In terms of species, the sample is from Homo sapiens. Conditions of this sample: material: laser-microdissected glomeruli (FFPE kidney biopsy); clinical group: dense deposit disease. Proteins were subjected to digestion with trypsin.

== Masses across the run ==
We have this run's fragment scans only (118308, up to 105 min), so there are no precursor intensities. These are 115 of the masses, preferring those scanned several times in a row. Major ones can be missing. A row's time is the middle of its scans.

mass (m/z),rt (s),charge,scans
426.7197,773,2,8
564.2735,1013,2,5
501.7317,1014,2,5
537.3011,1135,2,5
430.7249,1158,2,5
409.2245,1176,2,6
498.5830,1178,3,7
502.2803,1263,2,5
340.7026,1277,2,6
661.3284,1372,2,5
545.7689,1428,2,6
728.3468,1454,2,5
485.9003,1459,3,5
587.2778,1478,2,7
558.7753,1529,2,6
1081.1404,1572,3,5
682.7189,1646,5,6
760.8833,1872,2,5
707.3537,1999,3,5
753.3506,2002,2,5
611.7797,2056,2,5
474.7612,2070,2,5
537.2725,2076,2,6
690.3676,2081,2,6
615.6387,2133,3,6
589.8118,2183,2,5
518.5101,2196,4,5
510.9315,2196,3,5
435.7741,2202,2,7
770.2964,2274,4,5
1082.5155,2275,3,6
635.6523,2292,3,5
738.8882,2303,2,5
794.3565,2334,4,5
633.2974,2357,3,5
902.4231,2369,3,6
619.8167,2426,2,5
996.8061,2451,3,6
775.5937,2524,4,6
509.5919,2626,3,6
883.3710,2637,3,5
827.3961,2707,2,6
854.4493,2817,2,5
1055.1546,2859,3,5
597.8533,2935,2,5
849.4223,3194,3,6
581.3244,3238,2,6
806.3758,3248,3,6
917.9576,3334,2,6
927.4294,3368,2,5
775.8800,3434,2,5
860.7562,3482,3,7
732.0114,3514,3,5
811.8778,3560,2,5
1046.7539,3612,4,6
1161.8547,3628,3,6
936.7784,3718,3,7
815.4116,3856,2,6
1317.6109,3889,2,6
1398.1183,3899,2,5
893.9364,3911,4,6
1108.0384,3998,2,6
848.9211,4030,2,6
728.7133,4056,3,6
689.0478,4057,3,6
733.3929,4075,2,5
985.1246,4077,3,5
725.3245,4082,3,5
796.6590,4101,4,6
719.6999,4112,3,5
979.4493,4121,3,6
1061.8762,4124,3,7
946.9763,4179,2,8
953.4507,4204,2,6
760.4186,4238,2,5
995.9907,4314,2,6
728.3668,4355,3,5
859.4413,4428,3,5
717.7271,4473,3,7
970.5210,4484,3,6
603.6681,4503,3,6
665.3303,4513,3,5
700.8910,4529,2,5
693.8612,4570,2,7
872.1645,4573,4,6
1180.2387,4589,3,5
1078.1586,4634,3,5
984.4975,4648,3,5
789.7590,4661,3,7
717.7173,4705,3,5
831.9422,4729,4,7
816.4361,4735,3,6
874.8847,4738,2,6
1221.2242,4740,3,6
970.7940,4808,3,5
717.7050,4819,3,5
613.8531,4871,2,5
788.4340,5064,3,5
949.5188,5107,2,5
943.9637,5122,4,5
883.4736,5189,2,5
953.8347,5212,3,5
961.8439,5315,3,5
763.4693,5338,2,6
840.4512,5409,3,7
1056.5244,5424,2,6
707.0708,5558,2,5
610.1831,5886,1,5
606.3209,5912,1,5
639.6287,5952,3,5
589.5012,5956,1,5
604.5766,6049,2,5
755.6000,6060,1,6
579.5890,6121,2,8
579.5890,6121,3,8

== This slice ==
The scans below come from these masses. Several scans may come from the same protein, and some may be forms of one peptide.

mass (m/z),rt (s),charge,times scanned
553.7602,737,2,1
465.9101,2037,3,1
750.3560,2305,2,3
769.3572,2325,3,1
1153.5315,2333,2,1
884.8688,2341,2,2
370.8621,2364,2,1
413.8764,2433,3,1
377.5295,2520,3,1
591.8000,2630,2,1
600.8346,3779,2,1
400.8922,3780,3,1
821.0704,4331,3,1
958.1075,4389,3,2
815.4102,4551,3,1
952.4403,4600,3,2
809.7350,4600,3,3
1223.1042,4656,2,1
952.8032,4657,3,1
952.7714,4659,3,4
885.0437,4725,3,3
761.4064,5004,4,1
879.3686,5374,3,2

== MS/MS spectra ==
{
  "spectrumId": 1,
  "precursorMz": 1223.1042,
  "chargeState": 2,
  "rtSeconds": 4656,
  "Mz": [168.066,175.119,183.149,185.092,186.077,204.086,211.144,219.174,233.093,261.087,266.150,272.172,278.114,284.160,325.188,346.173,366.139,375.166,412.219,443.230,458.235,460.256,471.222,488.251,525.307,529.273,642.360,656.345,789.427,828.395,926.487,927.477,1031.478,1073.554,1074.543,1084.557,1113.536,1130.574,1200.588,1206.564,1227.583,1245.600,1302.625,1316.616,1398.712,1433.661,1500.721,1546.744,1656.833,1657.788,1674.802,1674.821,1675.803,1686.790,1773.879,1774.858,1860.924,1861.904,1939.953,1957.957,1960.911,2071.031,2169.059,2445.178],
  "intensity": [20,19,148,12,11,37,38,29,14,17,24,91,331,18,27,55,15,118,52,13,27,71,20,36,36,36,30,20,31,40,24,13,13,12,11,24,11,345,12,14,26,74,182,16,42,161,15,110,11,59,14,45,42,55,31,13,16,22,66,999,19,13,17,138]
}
Peptide: YNPIPSVQLMGN[Deamidated]GFHFLAGEPR (99%)
Source protein: Complement component C6 (C6, P13671)
Interpreted peaks: 175.119 y1; 272.172 y2; 458.235 y4; 529.273 y5; 642.360 y6; 789.427 y7; 926.487 y8; 1073.554 y9; 1130.574 y10; 1245.600 y11; 1302.625 y12; 1433.661 y13; 1546.744 y14; 1674.802 y15; 1773.879 y16; 1860.924 y17; 1957.957 y18; 2071.031 y19; 1084.557 y20++; 278.114 b2; 375.166 b3; 488.251 b4; 1113.536 y10-NH3; 1227.583 y11-H2O; 1657.788 y15-NH3; 1939.953 y18-H2O; 261.087 b2-NH3; 471.222 b4-NH3; 460.256 a4; 183.149 int. PI-CO; 185.092 int. PS; 211.144 int. PI; 266.150 int. PSV-H2O; 284.160 int. PSV; 325.188 int. NPI; 412.219 int. PSVQ; 525.307 int. PSVQL; 656.345 int. PSVQLM

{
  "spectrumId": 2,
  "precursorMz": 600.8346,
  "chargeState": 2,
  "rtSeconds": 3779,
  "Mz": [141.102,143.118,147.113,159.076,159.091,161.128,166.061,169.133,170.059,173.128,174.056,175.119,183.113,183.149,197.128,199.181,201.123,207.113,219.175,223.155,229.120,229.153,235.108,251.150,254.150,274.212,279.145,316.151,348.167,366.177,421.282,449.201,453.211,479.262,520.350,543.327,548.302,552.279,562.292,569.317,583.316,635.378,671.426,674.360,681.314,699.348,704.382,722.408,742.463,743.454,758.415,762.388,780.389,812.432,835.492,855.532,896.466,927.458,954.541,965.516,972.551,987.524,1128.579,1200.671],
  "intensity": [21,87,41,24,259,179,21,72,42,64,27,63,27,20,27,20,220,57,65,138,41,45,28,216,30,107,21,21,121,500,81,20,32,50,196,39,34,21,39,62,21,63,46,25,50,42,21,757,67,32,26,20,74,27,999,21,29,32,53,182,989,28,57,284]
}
Peptide: no confident match

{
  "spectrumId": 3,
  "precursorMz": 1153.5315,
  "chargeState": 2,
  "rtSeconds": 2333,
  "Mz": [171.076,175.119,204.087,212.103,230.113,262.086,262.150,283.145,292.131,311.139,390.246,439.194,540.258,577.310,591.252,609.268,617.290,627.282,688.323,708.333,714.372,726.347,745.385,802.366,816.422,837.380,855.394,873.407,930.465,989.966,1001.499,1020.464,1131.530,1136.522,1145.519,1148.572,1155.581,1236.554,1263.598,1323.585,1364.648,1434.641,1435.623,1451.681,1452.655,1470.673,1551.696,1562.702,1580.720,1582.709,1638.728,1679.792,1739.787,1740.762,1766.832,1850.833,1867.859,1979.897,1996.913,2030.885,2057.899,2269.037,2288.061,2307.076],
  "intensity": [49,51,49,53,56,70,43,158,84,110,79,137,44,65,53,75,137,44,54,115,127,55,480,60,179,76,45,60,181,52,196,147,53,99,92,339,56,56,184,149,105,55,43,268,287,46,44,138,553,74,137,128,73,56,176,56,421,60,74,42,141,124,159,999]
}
Peptide: FYQTSVESTDFANAPEESRK (99%)
Source protein: Serpin B4 (SERPINB4, P48594)
Interpreted peaks: 390.246 y3; 745.385 y6; 816.422 y7; 930.465 y8; 1001.499 y9; 1148.572 y10; 1263.598 y11; 1364.648 y12; 1451.681 y13; 1580.720 y14; 1679.792 y15; 1766.832 y16; 1867.859 y17; 311.139 b2; 439.194 b3; 627.282 b5; 726.347 b6; 855.394 b7; 1434.641 y13-NH3; 1562.702 y14-H2O; 1850.833 y17-NH3; 609.268 b5-H2O; 708.333 b6-H2O; 837.380 b7-H2O; 283.145 a2; 212.103 int. QT-H2O; 230.113 int. QT; 292.131 int. YQ

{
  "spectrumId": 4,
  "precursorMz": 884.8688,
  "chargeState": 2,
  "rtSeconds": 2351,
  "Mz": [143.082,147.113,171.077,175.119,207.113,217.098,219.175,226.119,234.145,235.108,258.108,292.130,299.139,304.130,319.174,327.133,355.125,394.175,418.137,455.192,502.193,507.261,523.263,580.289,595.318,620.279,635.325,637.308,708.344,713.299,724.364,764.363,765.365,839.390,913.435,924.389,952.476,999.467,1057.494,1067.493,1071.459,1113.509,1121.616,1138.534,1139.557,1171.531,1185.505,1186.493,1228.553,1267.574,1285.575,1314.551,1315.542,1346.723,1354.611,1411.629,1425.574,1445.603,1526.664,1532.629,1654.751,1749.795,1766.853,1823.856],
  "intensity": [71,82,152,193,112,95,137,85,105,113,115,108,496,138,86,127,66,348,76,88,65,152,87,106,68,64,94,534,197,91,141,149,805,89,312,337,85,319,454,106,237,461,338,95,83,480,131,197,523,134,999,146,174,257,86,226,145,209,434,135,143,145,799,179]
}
Peptide: YYQENFC[Carbamidomethyl]EQIC[Carbamidomethyl]SK (99%)
Source protein: Complement component C6 (C6, P13671)
Interpreted peaks: 147.113 y1; 234.145 y2; 394.175 y3; 507.261 y4; 635.325 y5; 764.363 y6; 924.389 y7; 1071.459 y8; 1185.505 y9; 1314.551 y10; 327.133 b2; 455.192 b3; 1425.574 y11-NH3; 713.299 y11-NH3++; 299.139 a2
Further peaks fit a co-eluting peptide: FSSC[Carbamidomethyl]GGGGGSFGAGGGFGSR/2 at m/z 883.37, with 175.119 y1; 235.108 b2; 319.174 y3; 523.263 y5; 580.289 y6; 637.308 y7; 708.344 y8; 765.365 y9; 999.467 y11; 1113.509 y13

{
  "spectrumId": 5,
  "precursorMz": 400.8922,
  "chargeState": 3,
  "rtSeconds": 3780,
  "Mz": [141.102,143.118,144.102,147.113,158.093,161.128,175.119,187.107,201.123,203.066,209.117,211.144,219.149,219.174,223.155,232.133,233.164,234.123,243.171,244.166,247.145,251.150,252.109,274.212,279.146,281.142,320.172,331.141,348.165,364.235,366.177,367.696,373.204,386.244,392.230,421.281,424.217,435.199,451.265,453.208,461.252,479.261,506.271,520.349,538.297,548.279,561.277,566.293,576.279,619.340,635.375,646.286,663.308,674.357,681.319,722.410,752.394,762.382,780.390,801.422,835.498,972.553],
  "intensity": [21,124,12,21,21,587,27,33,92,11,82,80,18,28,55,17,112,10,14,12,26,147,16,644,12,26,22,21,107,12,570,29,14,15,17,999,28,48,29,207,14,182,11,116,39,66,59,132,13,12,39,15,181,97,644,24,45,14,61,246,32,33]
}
Peptide: no reliable match

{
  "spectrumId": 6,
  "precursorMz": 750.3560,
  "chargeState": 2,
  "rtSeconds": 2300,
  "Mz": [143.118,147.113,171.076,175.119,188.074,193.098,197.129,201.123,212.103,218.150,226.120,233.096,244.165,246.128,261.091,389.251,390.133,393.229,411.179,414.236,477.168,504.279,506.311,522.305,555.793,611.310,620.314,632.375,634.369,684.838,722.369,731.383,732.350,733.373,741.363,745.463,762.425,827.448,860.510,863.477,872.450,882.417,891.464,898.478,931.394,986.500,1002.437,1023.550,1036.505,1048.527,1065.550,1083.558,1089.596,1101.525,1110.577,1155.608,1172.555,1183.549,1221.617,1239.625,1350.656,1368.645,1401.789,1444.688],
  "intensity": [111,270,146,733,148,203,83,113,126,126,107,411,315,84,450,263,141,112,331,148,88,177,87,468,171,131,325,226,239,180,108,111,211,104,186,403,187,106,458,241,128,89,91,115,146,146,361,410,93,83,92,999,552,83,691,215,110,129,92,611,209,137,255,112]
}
Peptide: MEESYDLKDTLR (99%)
Source protein: Serpin B4 (SERPINB4, P48594)
Interpreted peaks: 175.119 y1; 389.251 y3; 504.279 y4; 632.375 y5; 745.463 y6; 1023.550 y8; 1110.577 y9; 555.793 y9++; 1239.625 y10; 620.314 y10++; 684.838 y11++; 261.091 b2; 390.133 b3; 477.168 b4; 1221.617 y10-H2O; 611.310 y10-H2O++; 1350.656 y11-H2O; 233.096 a2

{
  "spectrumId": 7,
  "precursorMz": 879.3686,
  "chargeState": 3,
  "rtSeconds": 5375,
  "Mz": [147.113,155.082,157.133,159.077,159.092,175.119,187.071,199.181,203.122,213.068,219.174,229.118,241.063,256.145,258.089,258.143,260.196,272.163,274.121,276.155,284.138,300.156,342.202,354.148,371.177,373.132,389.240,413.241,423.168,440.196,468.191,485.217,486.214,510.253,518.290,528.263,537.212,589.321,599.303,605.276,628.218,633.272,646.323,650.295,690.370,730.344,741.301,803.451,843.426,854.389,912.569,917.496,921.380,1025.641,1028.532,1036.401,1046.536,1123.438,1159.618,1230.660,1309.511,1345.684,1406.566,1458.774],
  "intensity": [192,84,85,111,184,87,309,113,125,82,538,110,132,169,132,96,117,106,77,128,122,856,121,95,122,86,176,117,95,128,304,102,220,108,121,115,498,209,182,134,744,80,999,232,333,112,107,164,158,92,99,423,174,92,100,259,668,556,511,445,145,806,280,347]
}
Peptide: C[Carbamidomethyl]PIN[Ammonia-loss]C[Carbamidomethyl]LLGDFGPWSDC[Carbamidomethyl]DPC[Carbamidomethyl]IEK (75%)
Source protein: Complement component C6 (C6, P13671), if the peptide is right
Interpreted peaks: 147.113 y1; 276.155 y2; 389.240 y3; 646.323 y5; 921.380 y7; 1036.401 y8; 1123.438 y9; 1309.511 y10; 1406.566 y11; 258.089 b2; 371.177 b3; 468.191 b4; 628.218 b5; 741.301 b6; 854.389 b7; 258.143 y2-H2O; 440.196 a4; 159.092 W immonium

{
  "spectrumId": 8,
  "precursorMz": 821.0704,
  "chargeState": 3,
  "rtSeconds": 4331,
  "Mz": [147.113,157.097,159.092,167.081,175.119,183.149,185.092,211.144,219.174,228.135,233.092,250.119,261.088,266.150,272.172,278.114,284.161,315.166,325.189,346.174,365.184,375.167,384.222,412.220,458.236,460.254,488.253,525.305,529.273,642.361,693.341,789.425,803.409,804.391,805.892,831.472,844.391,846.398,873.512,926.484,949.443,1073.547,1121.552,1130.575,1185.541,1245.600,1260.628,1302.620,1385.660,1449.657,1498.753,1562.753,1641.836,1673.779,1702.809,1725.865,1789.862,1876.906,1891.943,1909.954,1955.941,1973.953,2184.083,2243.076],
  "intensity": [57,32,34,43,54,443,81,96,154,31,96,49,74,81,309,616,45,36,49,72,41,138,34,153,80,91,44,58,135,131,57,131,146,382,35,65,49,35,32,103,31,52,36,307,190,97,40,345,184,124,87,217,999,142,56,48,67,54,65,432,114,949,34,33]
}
Relative to scan 1, the neutral mass is about 16.00 Da heavier. The peaks in common include scan 1's y5, y6, y7, y8, y9, y10, y11 and y12. Shifted by that mass: scan 1's y13 to 1449.657, y14 to 1562.753, y16 to 1789.862, y17 to 1876.906, y18 to 1973.953.
Peptide: YNPIPSVQLM[Oxidation]GN[Deamidated]GFHFLAGEPR (99%)
Source protein: Complement component C6 (C6, P13671)
Interpreted peaks: 175.119 y1; 272.172 y2; 458.236 y4; 529.273 y5; 642.361 y6; 789.425 y7; 926.484 y8; 1073.547 y9; 1130.575 y10; 1245.600 y11; 1302.620 y12; 1449.657 y13; 1562.753 y14; 1789.862 y16; 1876.906 y17; 1973.953 y18; 2184.083 y20; 278.114 b2; 375.167 b3; 488.253 b4; 1385.660 y13-CH4SO; 1498.753 y14-CH4SO; 1673.779 y15-NH3; 1725.865 y16-CH4SO; 1909.954 y18-CH4SO; 1955.941 y18-H2O; 261.088 b2-NH3; 250.119 a2; 460.254 a4; 157.097 int. PS-CO; 167.081 int. PS-H2O; 183.149 int. PI-CO; 185.092 int. PS; 211.144 int. PI; 228.135 int. VQ; 266.150 int. PSV-H2O; 284.161 int. PSV; 315.166 int. SVQ; 325.189 int. NPI; 412.220 int. PSVQ; 525.305 int. PSVQL

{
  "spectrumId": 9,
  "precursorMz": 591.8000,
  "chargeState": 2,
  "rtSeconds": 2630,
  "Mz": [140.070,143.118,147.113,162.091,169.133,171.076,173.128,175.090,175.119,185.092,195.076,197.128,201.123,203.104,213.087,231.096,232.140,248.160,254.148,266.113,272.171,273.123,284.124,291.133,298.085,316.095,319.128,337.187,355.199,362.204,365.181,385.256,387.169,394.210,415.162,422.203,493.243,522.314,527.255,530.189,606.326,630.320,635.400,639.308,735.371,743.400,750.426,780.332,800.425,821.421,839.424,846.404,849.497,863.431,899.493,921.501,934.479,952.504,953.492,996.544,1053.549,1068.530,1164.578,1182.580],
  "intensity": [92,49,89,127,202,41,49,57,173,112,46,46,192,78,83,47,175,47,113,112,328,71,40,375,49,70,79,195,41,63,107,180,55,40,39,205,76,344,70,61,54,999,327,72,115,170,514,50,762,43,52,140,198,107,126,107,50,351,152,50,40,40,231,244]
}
Peptide: ETCVDLHLPR (99%)
Source protein: Serpin B4 (SERPINB4, P48594)
Interpreted peaks: 175.119 y1; 272.171 y2; 385.256 y3; 522.314 y4; 635.400 y5; 750.426 y6; 849.497 y7; 952.504 y8; 1053.549 y9; 231.096 b2; 213.087 b2-H2O; 316.095 b3-H2O; 415.162 b4-H2O; 530.189 b5-H2O; 780.332 b7-H2O; 203.104 a2

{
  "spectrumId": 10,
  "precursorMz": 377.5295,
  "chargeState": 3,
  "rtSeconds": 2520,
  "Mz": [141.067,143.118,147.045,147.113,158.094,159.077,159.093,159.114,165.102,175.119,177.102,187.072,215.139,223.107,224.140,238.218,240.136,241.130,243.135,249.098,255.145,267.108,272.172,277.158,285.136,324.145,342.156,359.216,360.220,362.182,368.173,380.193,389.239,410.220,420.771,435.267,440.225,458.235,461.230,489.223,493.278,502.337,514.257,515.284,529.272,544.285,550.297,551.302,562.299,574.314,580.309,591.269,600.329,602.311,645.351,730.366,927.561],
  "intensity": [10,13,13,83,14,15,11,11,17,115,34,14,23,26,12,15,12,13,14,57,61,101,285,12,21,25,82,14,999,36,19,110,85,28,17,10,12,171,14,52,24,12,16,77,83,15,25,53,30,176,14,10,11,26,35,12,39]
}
Relative to scan 1, this peptide measures about 1314.63 Da lighter. Recurring here: that scan's y1, y2, y4 and y5.
Peptide: GFHFLAGEPR (99%)
Source protein: Complement component C6 (C6, P13671)
Interpreted peaks: 175.119 y1; 272.172 y2; 458.235 y4; 529.272 y5; 342.156 b3; 489.223 b4; 602.311 b5; 730.366 b7; 158.094 y1-NH3; 255.145 y2-NH3; 440.225 y4-H2O; 324.145 b3-H2O; 177.102 a2; 461.230 a4; 574.314 a5

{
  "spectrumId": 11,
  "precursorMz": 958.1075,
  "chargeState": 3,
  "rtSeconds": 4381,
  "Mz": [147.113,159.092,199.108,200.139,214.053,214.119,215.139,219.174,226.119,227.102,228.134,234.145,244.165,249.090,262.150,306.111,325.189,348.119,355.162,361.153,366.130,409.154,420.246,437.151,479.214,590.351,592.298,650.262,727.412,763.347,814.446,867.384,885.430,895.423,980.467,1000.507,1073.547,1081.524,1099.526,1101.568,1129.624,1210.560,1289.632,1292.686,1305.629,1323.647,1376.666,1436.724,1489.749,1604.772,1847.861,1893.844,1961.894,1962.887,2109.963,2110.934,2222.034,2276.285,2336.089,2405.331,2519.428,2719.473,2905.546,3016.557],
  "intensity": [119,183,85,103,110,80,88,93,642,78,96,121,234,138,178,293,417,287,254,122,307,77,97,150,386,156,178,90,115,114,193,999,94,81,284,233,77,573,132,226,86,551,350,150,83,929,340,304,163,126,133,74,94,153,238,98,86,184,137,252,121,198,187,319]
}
Peptide: TM[Oxidation]GMVNIFNGDADLSGMTWSHGLSVSK picked at isotope +1 (60%); alternatively TM[Oxidation]GMVNIFN[Deamidated]GDADLSGMTWSHGLSVSK (40%)
Source protein: Serpin B4 (SERPINB4, P48594)
Interpreted peaks (top candidate): 147.113 y1; 234.145 y2; 420.246 y4; 590.351 y6; 727.412 y7; 814.446 y8; 1101.568 y10; 1289.632 y12; 1376.666 y13; 1489.749 y14; 1604.772 y15; 1847.861 y18; 1961.894 y19; 2222.034 y21; 2336.089 y22; 249.090 b2; 306.111 b3; 437.151 b4; 650.262 b6; 763.347 b7; 409.154 a4; 159.092 W immonium; 1962.887 y19 13C

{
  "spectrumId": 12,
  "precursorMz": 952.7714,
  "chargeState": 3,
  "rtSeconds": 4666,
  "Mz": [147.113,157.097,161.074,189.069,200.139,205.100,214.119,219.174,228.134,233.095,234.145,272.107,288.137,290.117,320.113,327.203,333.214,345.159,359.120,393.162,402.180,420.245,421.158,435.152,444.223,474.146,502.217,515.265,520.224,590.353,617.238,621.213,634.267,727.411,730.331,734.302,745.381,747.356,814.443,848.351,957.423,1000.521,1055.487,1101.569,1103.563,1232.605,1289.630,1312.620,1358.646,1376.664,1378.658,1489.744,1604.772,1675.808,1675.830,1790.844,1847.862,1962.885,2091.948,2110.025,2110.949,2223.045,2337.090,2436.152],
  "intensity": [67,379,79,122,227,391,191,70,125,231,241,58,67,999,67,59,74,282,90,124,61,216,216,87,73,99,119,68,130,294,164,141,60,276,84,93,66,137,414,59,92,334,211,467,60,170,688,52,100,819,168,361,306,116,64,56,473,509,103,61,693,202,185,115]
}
Peptide: TMGMVNIFN[Deamidated]GDADLSGMTWSHGLSVSK (98%)
Source protein: Serpin B4 (SERPINB4, P48594)
Interpreted peaks: 147.113 y1; 234.145 y2; 333.214 y3; 420.245 y4; 590.353 y6; 727.411 y7; 814.443 y8; 1000.521 y9; 1101.569 y10; 1232.605 y11; 1289.630 y12; 1376.664 y13; 1489.744 y14; 745.381 y14++; 1604.772 y15; 1675.808 y16; 1790.844 y17; 1847.862 y18; 1962.885 y19; 1055.487 y20++; 2223.045 y21; 2337.090 y22; 2436.152 y23; 1312.620 y25++; 233.095 b2; 290.117 b3; 421.158 b4; 520.224 b5; 634.267 b6; 747.356 b7; 1358.646 y13-H2O; 2091.948 y20-H2O; 272.107 b3-H2O; 502.217 b5-H2O; 617.238 b6-NH3; 730.331 b7-NH3; 205.100 a2; 393.162 a4; 161.074 int. MG-CO; 189.069 int. MG; 200.139 int. NI-CO; 214.119 int. VN; 228.134 int. NI; 288.137 int. TW; 320.113 int. MGM; 327.203 int. VNI; 345.159 int. MVN; 359.120 int. N[Deamidated]GDA; 402.180 int. GMVN; 435.152 int. FN[Deamidated]GD

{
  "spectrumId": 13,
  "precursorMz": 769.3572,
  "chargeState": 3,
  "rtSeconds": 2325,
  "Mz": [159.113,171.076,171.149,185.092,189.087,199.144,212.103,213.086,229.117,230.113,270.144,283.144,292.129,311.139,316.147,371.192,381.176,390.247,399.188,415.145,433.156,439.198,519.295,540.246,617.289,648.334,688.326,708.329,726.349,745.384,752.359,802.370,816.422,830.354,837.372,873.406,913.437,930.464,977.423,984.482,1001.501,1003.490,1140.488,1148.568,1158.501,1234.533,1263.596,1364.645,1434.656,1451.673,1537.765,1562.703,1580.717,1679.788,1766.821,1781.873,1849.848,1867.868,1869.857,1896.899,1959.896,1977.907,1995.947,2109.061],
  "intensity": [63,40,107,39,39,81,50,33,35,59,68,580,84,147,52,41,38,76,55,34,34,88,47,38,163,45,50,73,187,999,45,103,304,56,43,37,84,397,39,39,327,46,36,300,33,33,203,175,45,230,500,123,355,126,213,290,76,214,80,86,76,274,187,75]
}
The same neutral mass as scan 3, in a different charge state and at about the same time. Recurring here: that scan's y10, y11, y12, y13, y14, y15, y16 and y17.
Peptide: FYQTSVESTDFANAPEESRK (99%)
Source protein: Serpin B4 (SERPINB4, P48594)
Interpreted peaks: 390.247 y3; 648.334 y5; 745.384 y6; 816.422 y7; 930.464 y8; 1001.501 y9; 1148.568 y10; 1263.596 y11; 1364.645 y12; 1451.673 y13; 1580.717 y14; 1679.788 y15; 1766.821 y16; 1867.868 y17; 311.139 b2; 439.198 b3; 540.246 b4; 726.349 b6; 1158.501 b10; 913.437 y8-NH3; 984.482 y9-NH3; 1434.656 y13-NH3; 1562.703 y14-H2O; 1849.848 y17-H2O; 1977.907 y18-H2O; 708.329 b6-H2O; 837.372 b7-H2O; 1140.488 b10-H2O; 283.144 a2; 171.076 int. TS-H2O; 189.087 int. TS; 212.103 int. QT-H2O; 229.117 int. VE; 230.113 int. QT; 292.129 int. YQ; 433.156 int. ESTD

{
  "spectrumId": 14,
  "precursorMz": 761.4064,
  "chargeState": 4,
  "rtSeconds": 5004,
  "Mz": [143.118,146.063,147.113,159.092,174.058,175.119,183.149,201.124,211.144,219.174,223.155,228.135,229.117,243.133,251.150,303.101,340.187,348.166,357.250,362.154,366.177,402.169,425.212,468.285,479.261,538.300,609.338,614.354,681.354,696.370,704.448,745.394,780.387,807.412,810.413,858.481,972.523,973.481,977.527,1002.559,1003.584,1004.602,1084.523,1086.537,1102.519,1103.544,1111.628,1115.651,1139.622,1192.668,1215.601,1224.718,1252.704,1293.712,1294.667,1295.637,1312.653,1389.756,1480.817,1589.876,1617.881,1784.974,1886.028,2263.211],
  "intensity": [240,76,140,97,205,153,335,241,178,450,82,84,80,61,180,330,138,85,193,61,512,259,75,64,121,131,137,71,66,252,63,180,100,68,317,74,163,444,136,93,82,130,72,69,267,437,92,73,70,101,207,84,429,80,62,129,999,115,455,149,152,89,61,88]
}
Peptide: DLHLSDVFLK[Methyl]ALNHLPLEYNSALYSR (80%)
Source protein: Complement component C6 (C6, P13671), if the peptide is right
Interpreted peaks: 175.119 y1; 425.212 y3; 538.300 y4; 609.338 y5; 696.370 y6; 810.413 y7; 973.481 y8; 1102.519 y9; 1215.601 y10; 1312.653 y11; 2263.211 y19; 229.117 b2; 366.177 b3; 479.261 b4; 780.387 b7; 1480.817 b13; 1617.881 b14; 1084.523 y9-H2O; 1295.637 y11-NH3; 348.166 b3-H2O; 201.124 a2; 1589.876 a14; 183.149 int. LP-CO; 211.144 int. LP; 223.155 int. LH-CO; 228.135 int. LN; 243.133 int. LE; 251.150 int. LH; 340.187 int. PLE

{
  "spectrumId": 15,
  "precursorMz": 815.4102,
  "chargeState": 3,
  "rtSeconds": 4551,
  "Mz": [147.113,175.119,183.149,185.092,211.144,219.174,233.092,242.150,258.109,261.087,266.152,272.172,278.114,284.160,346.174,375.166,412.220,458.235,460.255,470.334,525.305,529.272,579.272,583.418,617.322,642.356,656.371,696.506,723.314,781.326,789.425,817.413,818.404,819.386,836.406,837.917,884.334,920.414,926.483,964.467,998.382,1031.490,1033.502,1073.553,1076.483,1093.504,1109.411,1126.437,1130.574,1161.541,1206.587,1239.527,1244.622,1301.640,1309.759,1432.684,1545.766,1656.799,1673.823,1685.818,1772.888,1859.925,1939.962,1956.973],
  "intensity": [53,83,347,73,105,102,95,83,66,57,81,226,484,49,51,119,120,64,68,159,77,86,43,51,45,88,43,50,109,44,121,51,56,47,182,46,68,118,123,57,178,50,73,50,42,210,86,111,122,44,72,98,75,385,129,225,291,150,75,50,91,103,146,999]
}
Against scan 1, the neutral mass is about 0.99 Da lighter. Recurring here: scan 1's y2, y4, y5, y6, y7, y8, y9 and y10. Shifted by that mass: that scan's y11 to 1244.622, y12 to 1301.640, y13 to 1432.684, y14 to 1545.766, y15 to 1673.823.
Peptide: YNPIPSVQLMGNGFHFLAGEPR (99%)
Source protein: Complement component C6 (C6, P13671)
Interpreted peaks: 175.119 y1; 272.172 y2; 458.235 y4; 529.272 y5; 642.356 y6; 789.425 y7; 926.483 y8; 1073.553 y9; 1130.574 y10; 1244.622 y11; 1301.640 y12; 1432.684 y13; 1545.766 y14; 1673.823 y15; 1772.888 y16; 1859.925 y17; 1956.973 y18; 278.114 b2; 375.166 b3; 1656.799 y15-NH3; 1939.962 y18-NH3; 261.087 b2-NH3; 183.149 int. PI-CO; 185.092 int. PS; 211.144 int. PI; 242.150 int. QL; 258.109 int. AGE; 266.152 int. PSV-H2O; 284.160 int. PSV; 412.220 int. PSVQ; 525.305 int. PSVQL

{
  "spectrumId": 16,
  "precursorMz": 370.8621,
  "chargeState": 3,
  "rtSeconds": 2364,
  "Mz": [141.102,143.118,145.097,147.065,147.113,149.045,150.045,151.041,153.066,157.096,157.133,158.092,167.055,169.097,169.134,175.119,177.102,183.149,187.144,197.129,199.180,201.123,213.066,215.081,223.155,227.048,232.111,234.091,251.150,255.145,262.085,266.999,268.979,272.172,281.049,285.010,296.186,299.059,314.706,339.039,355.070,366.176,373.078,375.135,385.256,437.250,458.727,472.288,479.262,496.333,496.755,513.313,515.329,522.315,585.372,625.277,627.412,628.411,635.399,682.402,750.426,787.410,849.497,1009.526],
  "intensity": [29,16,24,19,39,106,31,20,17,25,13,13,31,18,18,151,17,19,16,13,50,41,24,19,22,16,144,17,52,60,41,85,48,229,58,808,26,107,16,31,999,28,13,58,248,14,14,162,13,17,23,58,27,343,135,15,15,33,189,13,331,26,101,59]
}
Relative to scan 9, the neutral mass is about 72.02 Da lighter. Recurring here: that scan's y1, y2, y3, y4, y5, y6 and y7.
Peptide: TC[Carbamidomethyl]VDLHLPR (99%)
Source protein: Serpin B4 (SERPINB4, P48594)
Interpreted peaks: 175.119 y1; 272.172 y2; 385.256 y3; 522.315 y4; 635.399 y5; 750.426 y6; 849.497 y7; 1009.526 y8; 262.085 b2; 158.092 y1-NH3; 255.145 y2-NH3; 496.755 y8-NH3++; 234.091 a2; 366.176 int. DLH; 375.135 int. C[Carbamidomethyl]VD; 479.262 int. DLHL

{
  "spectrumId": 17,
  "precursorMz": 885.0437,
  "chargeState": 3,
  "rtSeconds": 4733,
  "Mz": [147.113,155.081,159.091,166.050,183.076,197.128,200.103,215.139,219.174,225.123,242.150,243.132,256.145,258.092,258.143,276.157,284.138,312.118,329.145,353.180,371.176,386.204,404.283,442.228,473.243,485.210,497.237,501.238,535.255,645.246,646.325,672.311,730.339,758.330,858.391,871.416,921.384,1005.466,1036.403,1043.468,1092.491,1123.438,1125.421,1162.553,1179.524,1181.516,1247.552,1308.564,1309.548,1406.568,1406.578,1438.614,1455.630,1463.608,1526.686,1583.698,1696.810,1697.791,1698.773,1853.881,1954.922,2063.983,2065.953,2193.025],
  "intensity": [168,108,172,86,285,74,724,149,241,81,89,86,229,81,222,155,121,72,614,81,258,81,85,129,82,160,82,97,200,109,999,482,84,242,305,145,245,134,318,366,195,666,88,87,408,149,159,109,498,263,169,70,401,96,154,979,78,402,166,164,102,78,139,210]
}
Peptide: C[Carbamidomethyl]PINC[Carbamidomethyl]LLGDFGPWSDC[Carbamidomethyl]DPC[Carbamidomethyl]IEK (99%)
Source protein: Complement component C6 (C6, P13671)
Interpreted peaks: 147.113 y1; 276.157 y2; 646.325 y5; 921.384 y7; 1036.403 y8; 1123.438 y9; 1406.568 y11; 1463.608 y12; 258.092 b2; 371.176 b3; 485.210 b4; 645.246 b5; 758.330 b6; 871.416 b7; 1043.468 b9; 1247.552 b11; 258.143 y2-H2O; 730.339 a6; 159.091 W immonium
Further peaks fit a co-eluting peptide: AQELQQTGVLGAFESSFWHMQEK/3 at m/z 884.42, with 200.103 b2; 329.145 b3; 442.228 b4; 535.255 y4; 672.311 y5; 858.391 y6; 1005.466 y7; 1092.491 y8; 1179.524 y9; 1308.564 y10; 1455.630 y11; 1583.698 y13

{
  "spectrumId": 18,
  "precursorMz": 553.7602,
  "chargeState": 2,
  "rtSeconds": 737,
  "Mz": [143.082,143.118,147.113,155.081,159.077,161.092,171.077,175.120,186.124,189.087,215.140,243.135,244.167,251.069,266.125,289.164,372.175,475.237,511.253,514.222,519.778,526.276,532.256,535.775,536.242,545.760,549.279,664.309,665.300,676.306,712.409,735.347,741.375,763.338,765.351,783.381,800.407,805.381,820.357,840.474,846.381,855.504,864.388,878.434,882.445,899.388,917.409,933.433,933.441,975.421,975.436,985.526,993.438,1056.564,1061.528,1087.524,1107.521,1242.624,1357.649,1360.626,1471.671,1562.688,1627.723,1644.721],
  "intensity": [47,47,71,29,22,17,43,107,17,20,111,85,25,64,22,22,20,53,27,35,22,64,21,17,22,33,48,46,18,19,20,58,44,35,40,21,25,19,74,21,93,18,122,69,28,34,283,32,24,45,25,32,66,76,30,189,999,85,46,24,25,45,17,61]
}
Peptide: IEEADC[Carbamidomethyl]KNK (98%)
Source protein: Complement component C6 (C6, P13671)
Interpreted peaks: 147.113 y1; 549.279 y4; 664.309 y5; 735.347 y6; 864.388 y7; 993.438 y8; 243.135 b2; 372.175 b3; 532.256 y4-NH3; 975.421 y8-H2O; 215.140 a2

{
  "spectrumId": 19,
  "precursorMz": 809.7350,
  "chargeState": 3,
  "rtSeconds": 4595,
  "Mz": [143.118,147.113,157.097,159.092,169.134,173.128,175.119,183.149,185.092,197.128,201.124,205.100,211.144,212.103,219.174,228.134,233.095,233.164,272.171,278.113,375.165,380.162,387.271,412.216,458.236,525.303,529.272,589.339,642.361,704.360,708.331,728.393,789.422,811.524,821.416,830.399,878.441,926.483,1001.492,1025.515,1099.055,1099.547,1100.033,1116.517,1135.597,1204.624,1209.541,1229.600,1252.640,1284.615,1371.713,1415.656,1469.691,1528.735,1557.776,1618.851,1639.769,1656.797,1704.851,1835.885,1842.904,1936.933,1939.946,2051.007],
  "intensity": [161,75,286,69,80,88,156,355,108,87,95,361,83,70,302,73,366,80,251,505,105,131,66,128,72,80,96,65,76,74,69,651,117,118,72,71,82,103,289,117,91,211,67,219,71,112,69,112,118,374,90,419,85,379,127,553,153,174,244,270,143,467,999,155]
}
Compared with scan 15, the neutral mass is about 17.03 Da lighter. The peaks in common include scan 15's b3, y1, y2, y4, y5, y6, y7 and y8. Moved by the same mass: that scan's y12 to 1284.615, y13 to 1415.656, y14 to 1528.735, y15 to 1656.797, y17 to 1842.904.
Peptide: YNPIPSVQLMGN[Ammonia-loss]GFHFLAGEPR (70%)
Source protein: Complement component C6 (C6, P13671), if the peptide is right
Interpreted peaks: 175.119 y1; 272.171 y2; 458.236 y4; 529.272 y5; 642.361 y6; 789.422 y7; 926.483 y8; 1284.615 y12; 1415.656 y13; 708.331 y13++; 1528.735 y14; 1656.797 y15; 878.441 y16++; 1842.904 y17; 1939.946 y18; 278.113 b2; 375.165 b3; 1639.769 y15-NH3; 412.216 int. PSVQ; 525.303 int. PSVQL

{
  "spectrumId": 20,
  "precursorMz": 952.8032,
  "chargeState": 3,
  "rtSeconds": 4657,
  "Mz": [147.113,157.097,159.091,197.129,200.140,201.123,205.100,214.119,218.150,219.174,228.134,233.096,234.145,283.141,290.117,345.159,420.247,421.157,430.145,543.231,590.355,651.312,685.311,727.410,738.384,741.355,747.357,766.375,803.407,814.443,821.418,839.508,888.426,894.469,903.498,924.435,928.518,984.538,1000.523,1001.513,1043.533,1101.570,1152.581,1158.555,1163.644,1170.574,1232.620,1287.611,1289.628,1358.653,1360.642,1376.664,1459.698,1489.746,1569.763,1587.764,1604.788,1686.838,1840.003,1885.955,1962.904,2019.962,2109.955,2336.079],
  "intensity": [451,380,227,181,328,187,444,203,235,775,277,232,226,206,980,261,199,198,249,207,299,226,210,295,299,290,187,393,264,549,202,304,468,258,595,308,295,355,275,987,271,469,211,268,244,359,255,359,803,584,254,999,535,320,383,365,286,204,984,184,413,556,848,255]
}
Peptide: no peptide assigned

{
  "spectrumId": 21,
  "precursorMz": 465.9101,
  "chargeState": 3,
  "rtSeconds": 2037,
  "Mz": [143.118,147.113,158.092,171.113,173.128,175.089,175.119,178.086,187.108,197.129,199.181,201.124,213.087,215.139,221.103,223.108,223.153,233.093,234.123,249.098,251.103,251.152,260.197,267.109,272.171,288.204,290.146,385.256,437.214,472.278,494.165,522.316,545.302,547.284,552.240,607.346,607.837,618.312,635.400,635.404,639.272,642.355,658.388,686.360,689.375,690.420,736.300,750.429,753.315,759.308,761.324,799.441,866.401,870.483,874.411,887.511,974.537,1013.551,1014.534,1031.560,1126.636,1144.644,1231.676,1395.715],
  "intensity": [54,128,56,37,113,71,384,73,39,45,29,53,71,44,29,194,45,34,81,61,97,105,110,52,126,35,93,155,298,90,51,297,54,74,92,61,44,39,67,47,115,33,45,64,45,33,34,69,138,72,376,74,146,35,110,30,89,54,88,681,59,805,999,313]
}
Compared with scan 9, the neutral mass is about 213.12 Da heavier. Recurring here: scan 9's y1, y2, y3, y4, y5 and y6.
Peptide: RETC[Carbamidomethyl]VDLHLPR (99%)
Source protein: Serpin B4 (SERPINB4, P48594)
Interpreted peaks: 175.119 y1; 272.171 y2; 385.256 y3; 522.316 y4; 635.400 y5; 750.429 y6; 761.324 b6; 874.411 b7; 158.092 y1-NH3; 1395.715 p

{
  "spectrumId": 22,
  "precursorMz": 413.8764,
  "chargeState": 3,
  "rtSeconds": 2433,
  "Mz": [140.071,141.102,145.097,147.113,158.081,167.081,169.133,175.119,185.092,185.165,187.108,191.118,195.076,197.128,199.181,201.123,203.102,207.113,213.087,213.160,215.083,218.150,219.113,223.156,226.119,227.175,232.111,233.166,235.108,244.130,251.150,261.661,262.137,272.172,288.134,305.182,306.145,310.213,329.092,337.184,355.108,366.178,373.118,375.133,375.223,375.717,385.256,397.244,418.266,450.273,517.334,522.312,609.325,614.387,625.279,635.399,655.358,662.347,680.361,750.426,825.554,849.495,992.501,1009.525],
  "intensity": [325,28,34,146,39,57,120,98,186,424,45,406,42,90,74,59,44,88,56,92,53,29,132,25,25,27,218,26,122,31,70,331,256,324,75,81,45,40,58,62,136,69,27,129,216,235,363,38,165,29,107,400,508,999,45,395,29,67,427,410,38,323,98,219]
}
Compared with scan 9, the neutral mass is about 57.02 Da heavier. Recurring here: scan 9's y1, y2, y3, y4, y5, y6 and y7. Shifted by that mass: that scan's y8 to 1009.525.
Peptide: ETC[Carbamidomethyl]VDLHLPR (99%)
Source protein: Serpin B4 (SERPINB4, P48594)
Interpreted peaks: 175.119 y1; 272.172 y2; 385.256 y3; 522.312 y4; 261.661 y4++; 635.399 y5; 750.426 y6; 375.717 y6++; 849.495 y7; 1009.525 y8; 992.501 y8-NH3; 213.087 b2-H2O; 373.118 b3-H2O; 203.102 a2; 366.178 int. DLH; 375.133 int. C[Carbamidomethyl]VD
Further peaks fit a co-eluting peptide: LVPVLSAK/2 at m/z 413.77, with 147.113 y1; 213.160 b2; 218.150 y2; 305.182 y3; 310.213 b3; 418.266 y4; 517.334 y5; 614.387 y6

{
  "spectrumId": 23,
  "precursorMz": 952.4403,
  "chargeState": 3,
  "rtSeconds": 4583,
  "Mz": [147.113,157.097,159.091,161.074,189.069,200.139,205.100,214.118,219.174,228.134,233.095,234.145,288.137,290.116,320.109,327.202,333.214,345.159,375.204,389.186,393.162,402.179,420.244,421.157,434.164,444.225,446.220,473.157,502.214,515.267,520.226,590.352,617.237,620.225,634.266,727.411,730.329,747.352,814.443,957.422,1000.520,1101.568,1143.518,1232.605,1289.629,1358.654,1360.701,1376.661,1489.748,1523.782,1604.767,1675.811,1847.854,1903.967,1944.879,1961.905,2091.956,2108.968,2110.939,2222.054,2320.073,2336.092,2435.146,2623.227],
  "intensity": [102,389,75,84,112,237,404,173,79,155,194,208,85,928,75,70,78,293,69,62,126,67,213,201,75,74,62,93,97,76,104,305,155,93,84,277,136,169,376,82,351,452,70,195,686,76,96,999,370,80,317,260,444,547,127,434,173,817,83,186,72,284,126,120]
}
Compared with scan 12, this peptide measures about 0.99 Da lighter. The peaks in common include scan 12's y10, y11, y12, y13, y14, y15, y16 and y18. Shifted by that mass: scan 12's y19 to 1961.905, y21 to 2222.054, y22 to 2336.092, y23 to 2435.146.
Peptide: TMGMVNIFNGDADLSGMTWSHGLSVSK (99%)
Source protein: Serpin B4 (SERPINB4, P48594)
Interpreted peaks: 147.113 y1; 234.145 y2; 333.214 y3; 420.244 y4; 590.352 y6; 727.411 y7; 814.443 y8; 1000.520 y9; 1101.568 y10; 1232.605 y11; 1289.629 y12; 1376.661 y13; 1489.748 y14; 1604.767 y15; 1675.811 y16; 1847.854 y18; 1961.905 y19; 2108.968 y20; 2222.054 y21; 2336.092 y22; 2435.146 y23; 2623.227 y25; 233.095 b2; 290.116 b3; 421.157 b4; 520.226 b5; 634.266 b6; 747.352 b7; 1358.654 y13-H2O; 1944.879 y19-NH3; 2091.956 y20-NH3; 502.214 b5-H2O; 617.237 b6-NH3; 730.329 b7-NH3; 205.100 a2; 393.162 a4; 161.074 int. MG-CO; 189.069 int. MG; 200.139 int. NI-CO; 214.118 int. VN; 228.134 int. NI; 288.137 int. TW; 320.109 int. MGM; 327.202 int. VNI; 345.159 int. MVN; 375.204 int. NIF; 389.186 int. LSGM; 402.179 int. GMVN; 434.164 int. FNGD; 159.091 W immonium

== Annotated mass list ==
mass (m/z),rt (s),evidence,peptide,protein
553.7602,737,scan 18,IEEADC[Carbamidomethyl]KNK,C6
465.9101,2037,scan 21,RETC[Carbamidomethyl]VDLHLPR,SERPINB4
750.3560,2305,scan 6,MEESYDLKDTLR,SERPINB4
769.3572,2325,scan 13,FYQTSVESTDFANAPEESRK,SERPINB4
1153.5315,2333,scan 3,FYQTSVESTDFANAPEESRK,SERPINB4
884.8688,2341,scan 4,YYQENFC[Carbamidomethyl]EQIC[Carbamidomethyl]SK,C6
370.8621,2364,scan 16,TC[Carbamidomethyl]VDLHLPR,SERPINB4
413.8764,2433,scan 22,ETC[Carbamidomethyl]VDLHLPR,SERPINB4
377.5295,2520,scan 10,GFHFLAGEPR,C6
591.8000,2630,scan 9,ETCVDLHLPR,SERPINB4
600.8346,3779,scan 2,unknown,-
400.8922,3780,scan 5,unknown,-
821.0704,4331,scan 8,YNPIPSVQLM[Oxidation]GN[Deamidated]GFHFLAGEPR,C6
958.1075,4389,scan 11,TM[Oxidation]GMVNIFNGDADLSGMTWSHGLSVSK picked at isotope +1 (uncertain),SERPINB4
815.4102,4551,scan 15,YNPIPSVQLMGNGFHFLAGEPR,C6
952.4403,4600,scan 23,TMGMVNIFNGDADLSGMTWSHGLSVSK,SERPINB4
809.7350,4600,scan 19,YNPIPSVQLMGN[Ammonia-loss]GFHFLAGEPR (uncertain),"C6, if the peptide is right"
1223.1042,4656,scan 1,YNPIPSVQLMGN[Deamidated]GFHFLAGEPR,C6
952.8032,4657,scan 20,unknown,-
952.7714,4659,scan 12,TMGMVNIFN[Deamidated]GDADLSGMTWSHGLSVSK,SERPINB4
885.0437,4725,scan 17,C[Carbamidomethyl]PINC[Carbamidomethyl]LLGDFGPWSDC[Carbamidomethyl]DPC[Carbamidomethyl]IEK,C6
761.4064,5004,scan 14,DLHLSDVFLK[Methyl]ALNHLPLEYNSALYSR (uncertain),"C6, if the peptide is right"
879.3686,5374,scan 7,C[Carbamidomethyl]PIN[Ammonia-loss]C[Carbamidomethyl]LLGDFGPWSDC[Carbamidomethyl]DPC[Carbamidomethyl]IEK (uncertain),"C6, if the peptide is right"

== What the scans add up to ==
- Scans 1, 4, 8, 10, 15, 17 and 18: 5 peptides of Complement component C6 (C6, P13671). These scans cover residues 55-67, 78-99, 135-143 and 184-205 of its 934 residues. Scans 7, 14 and 19 may belong here too.
- Scans 3, 6, 9, 11, 12, 13, 16, 21, 22 and 23: 6 peptides of Serpin B4 (SERPINB4, P48594). These scans cover residues 126-145, 276-286 and 289-327 of its 390 residues.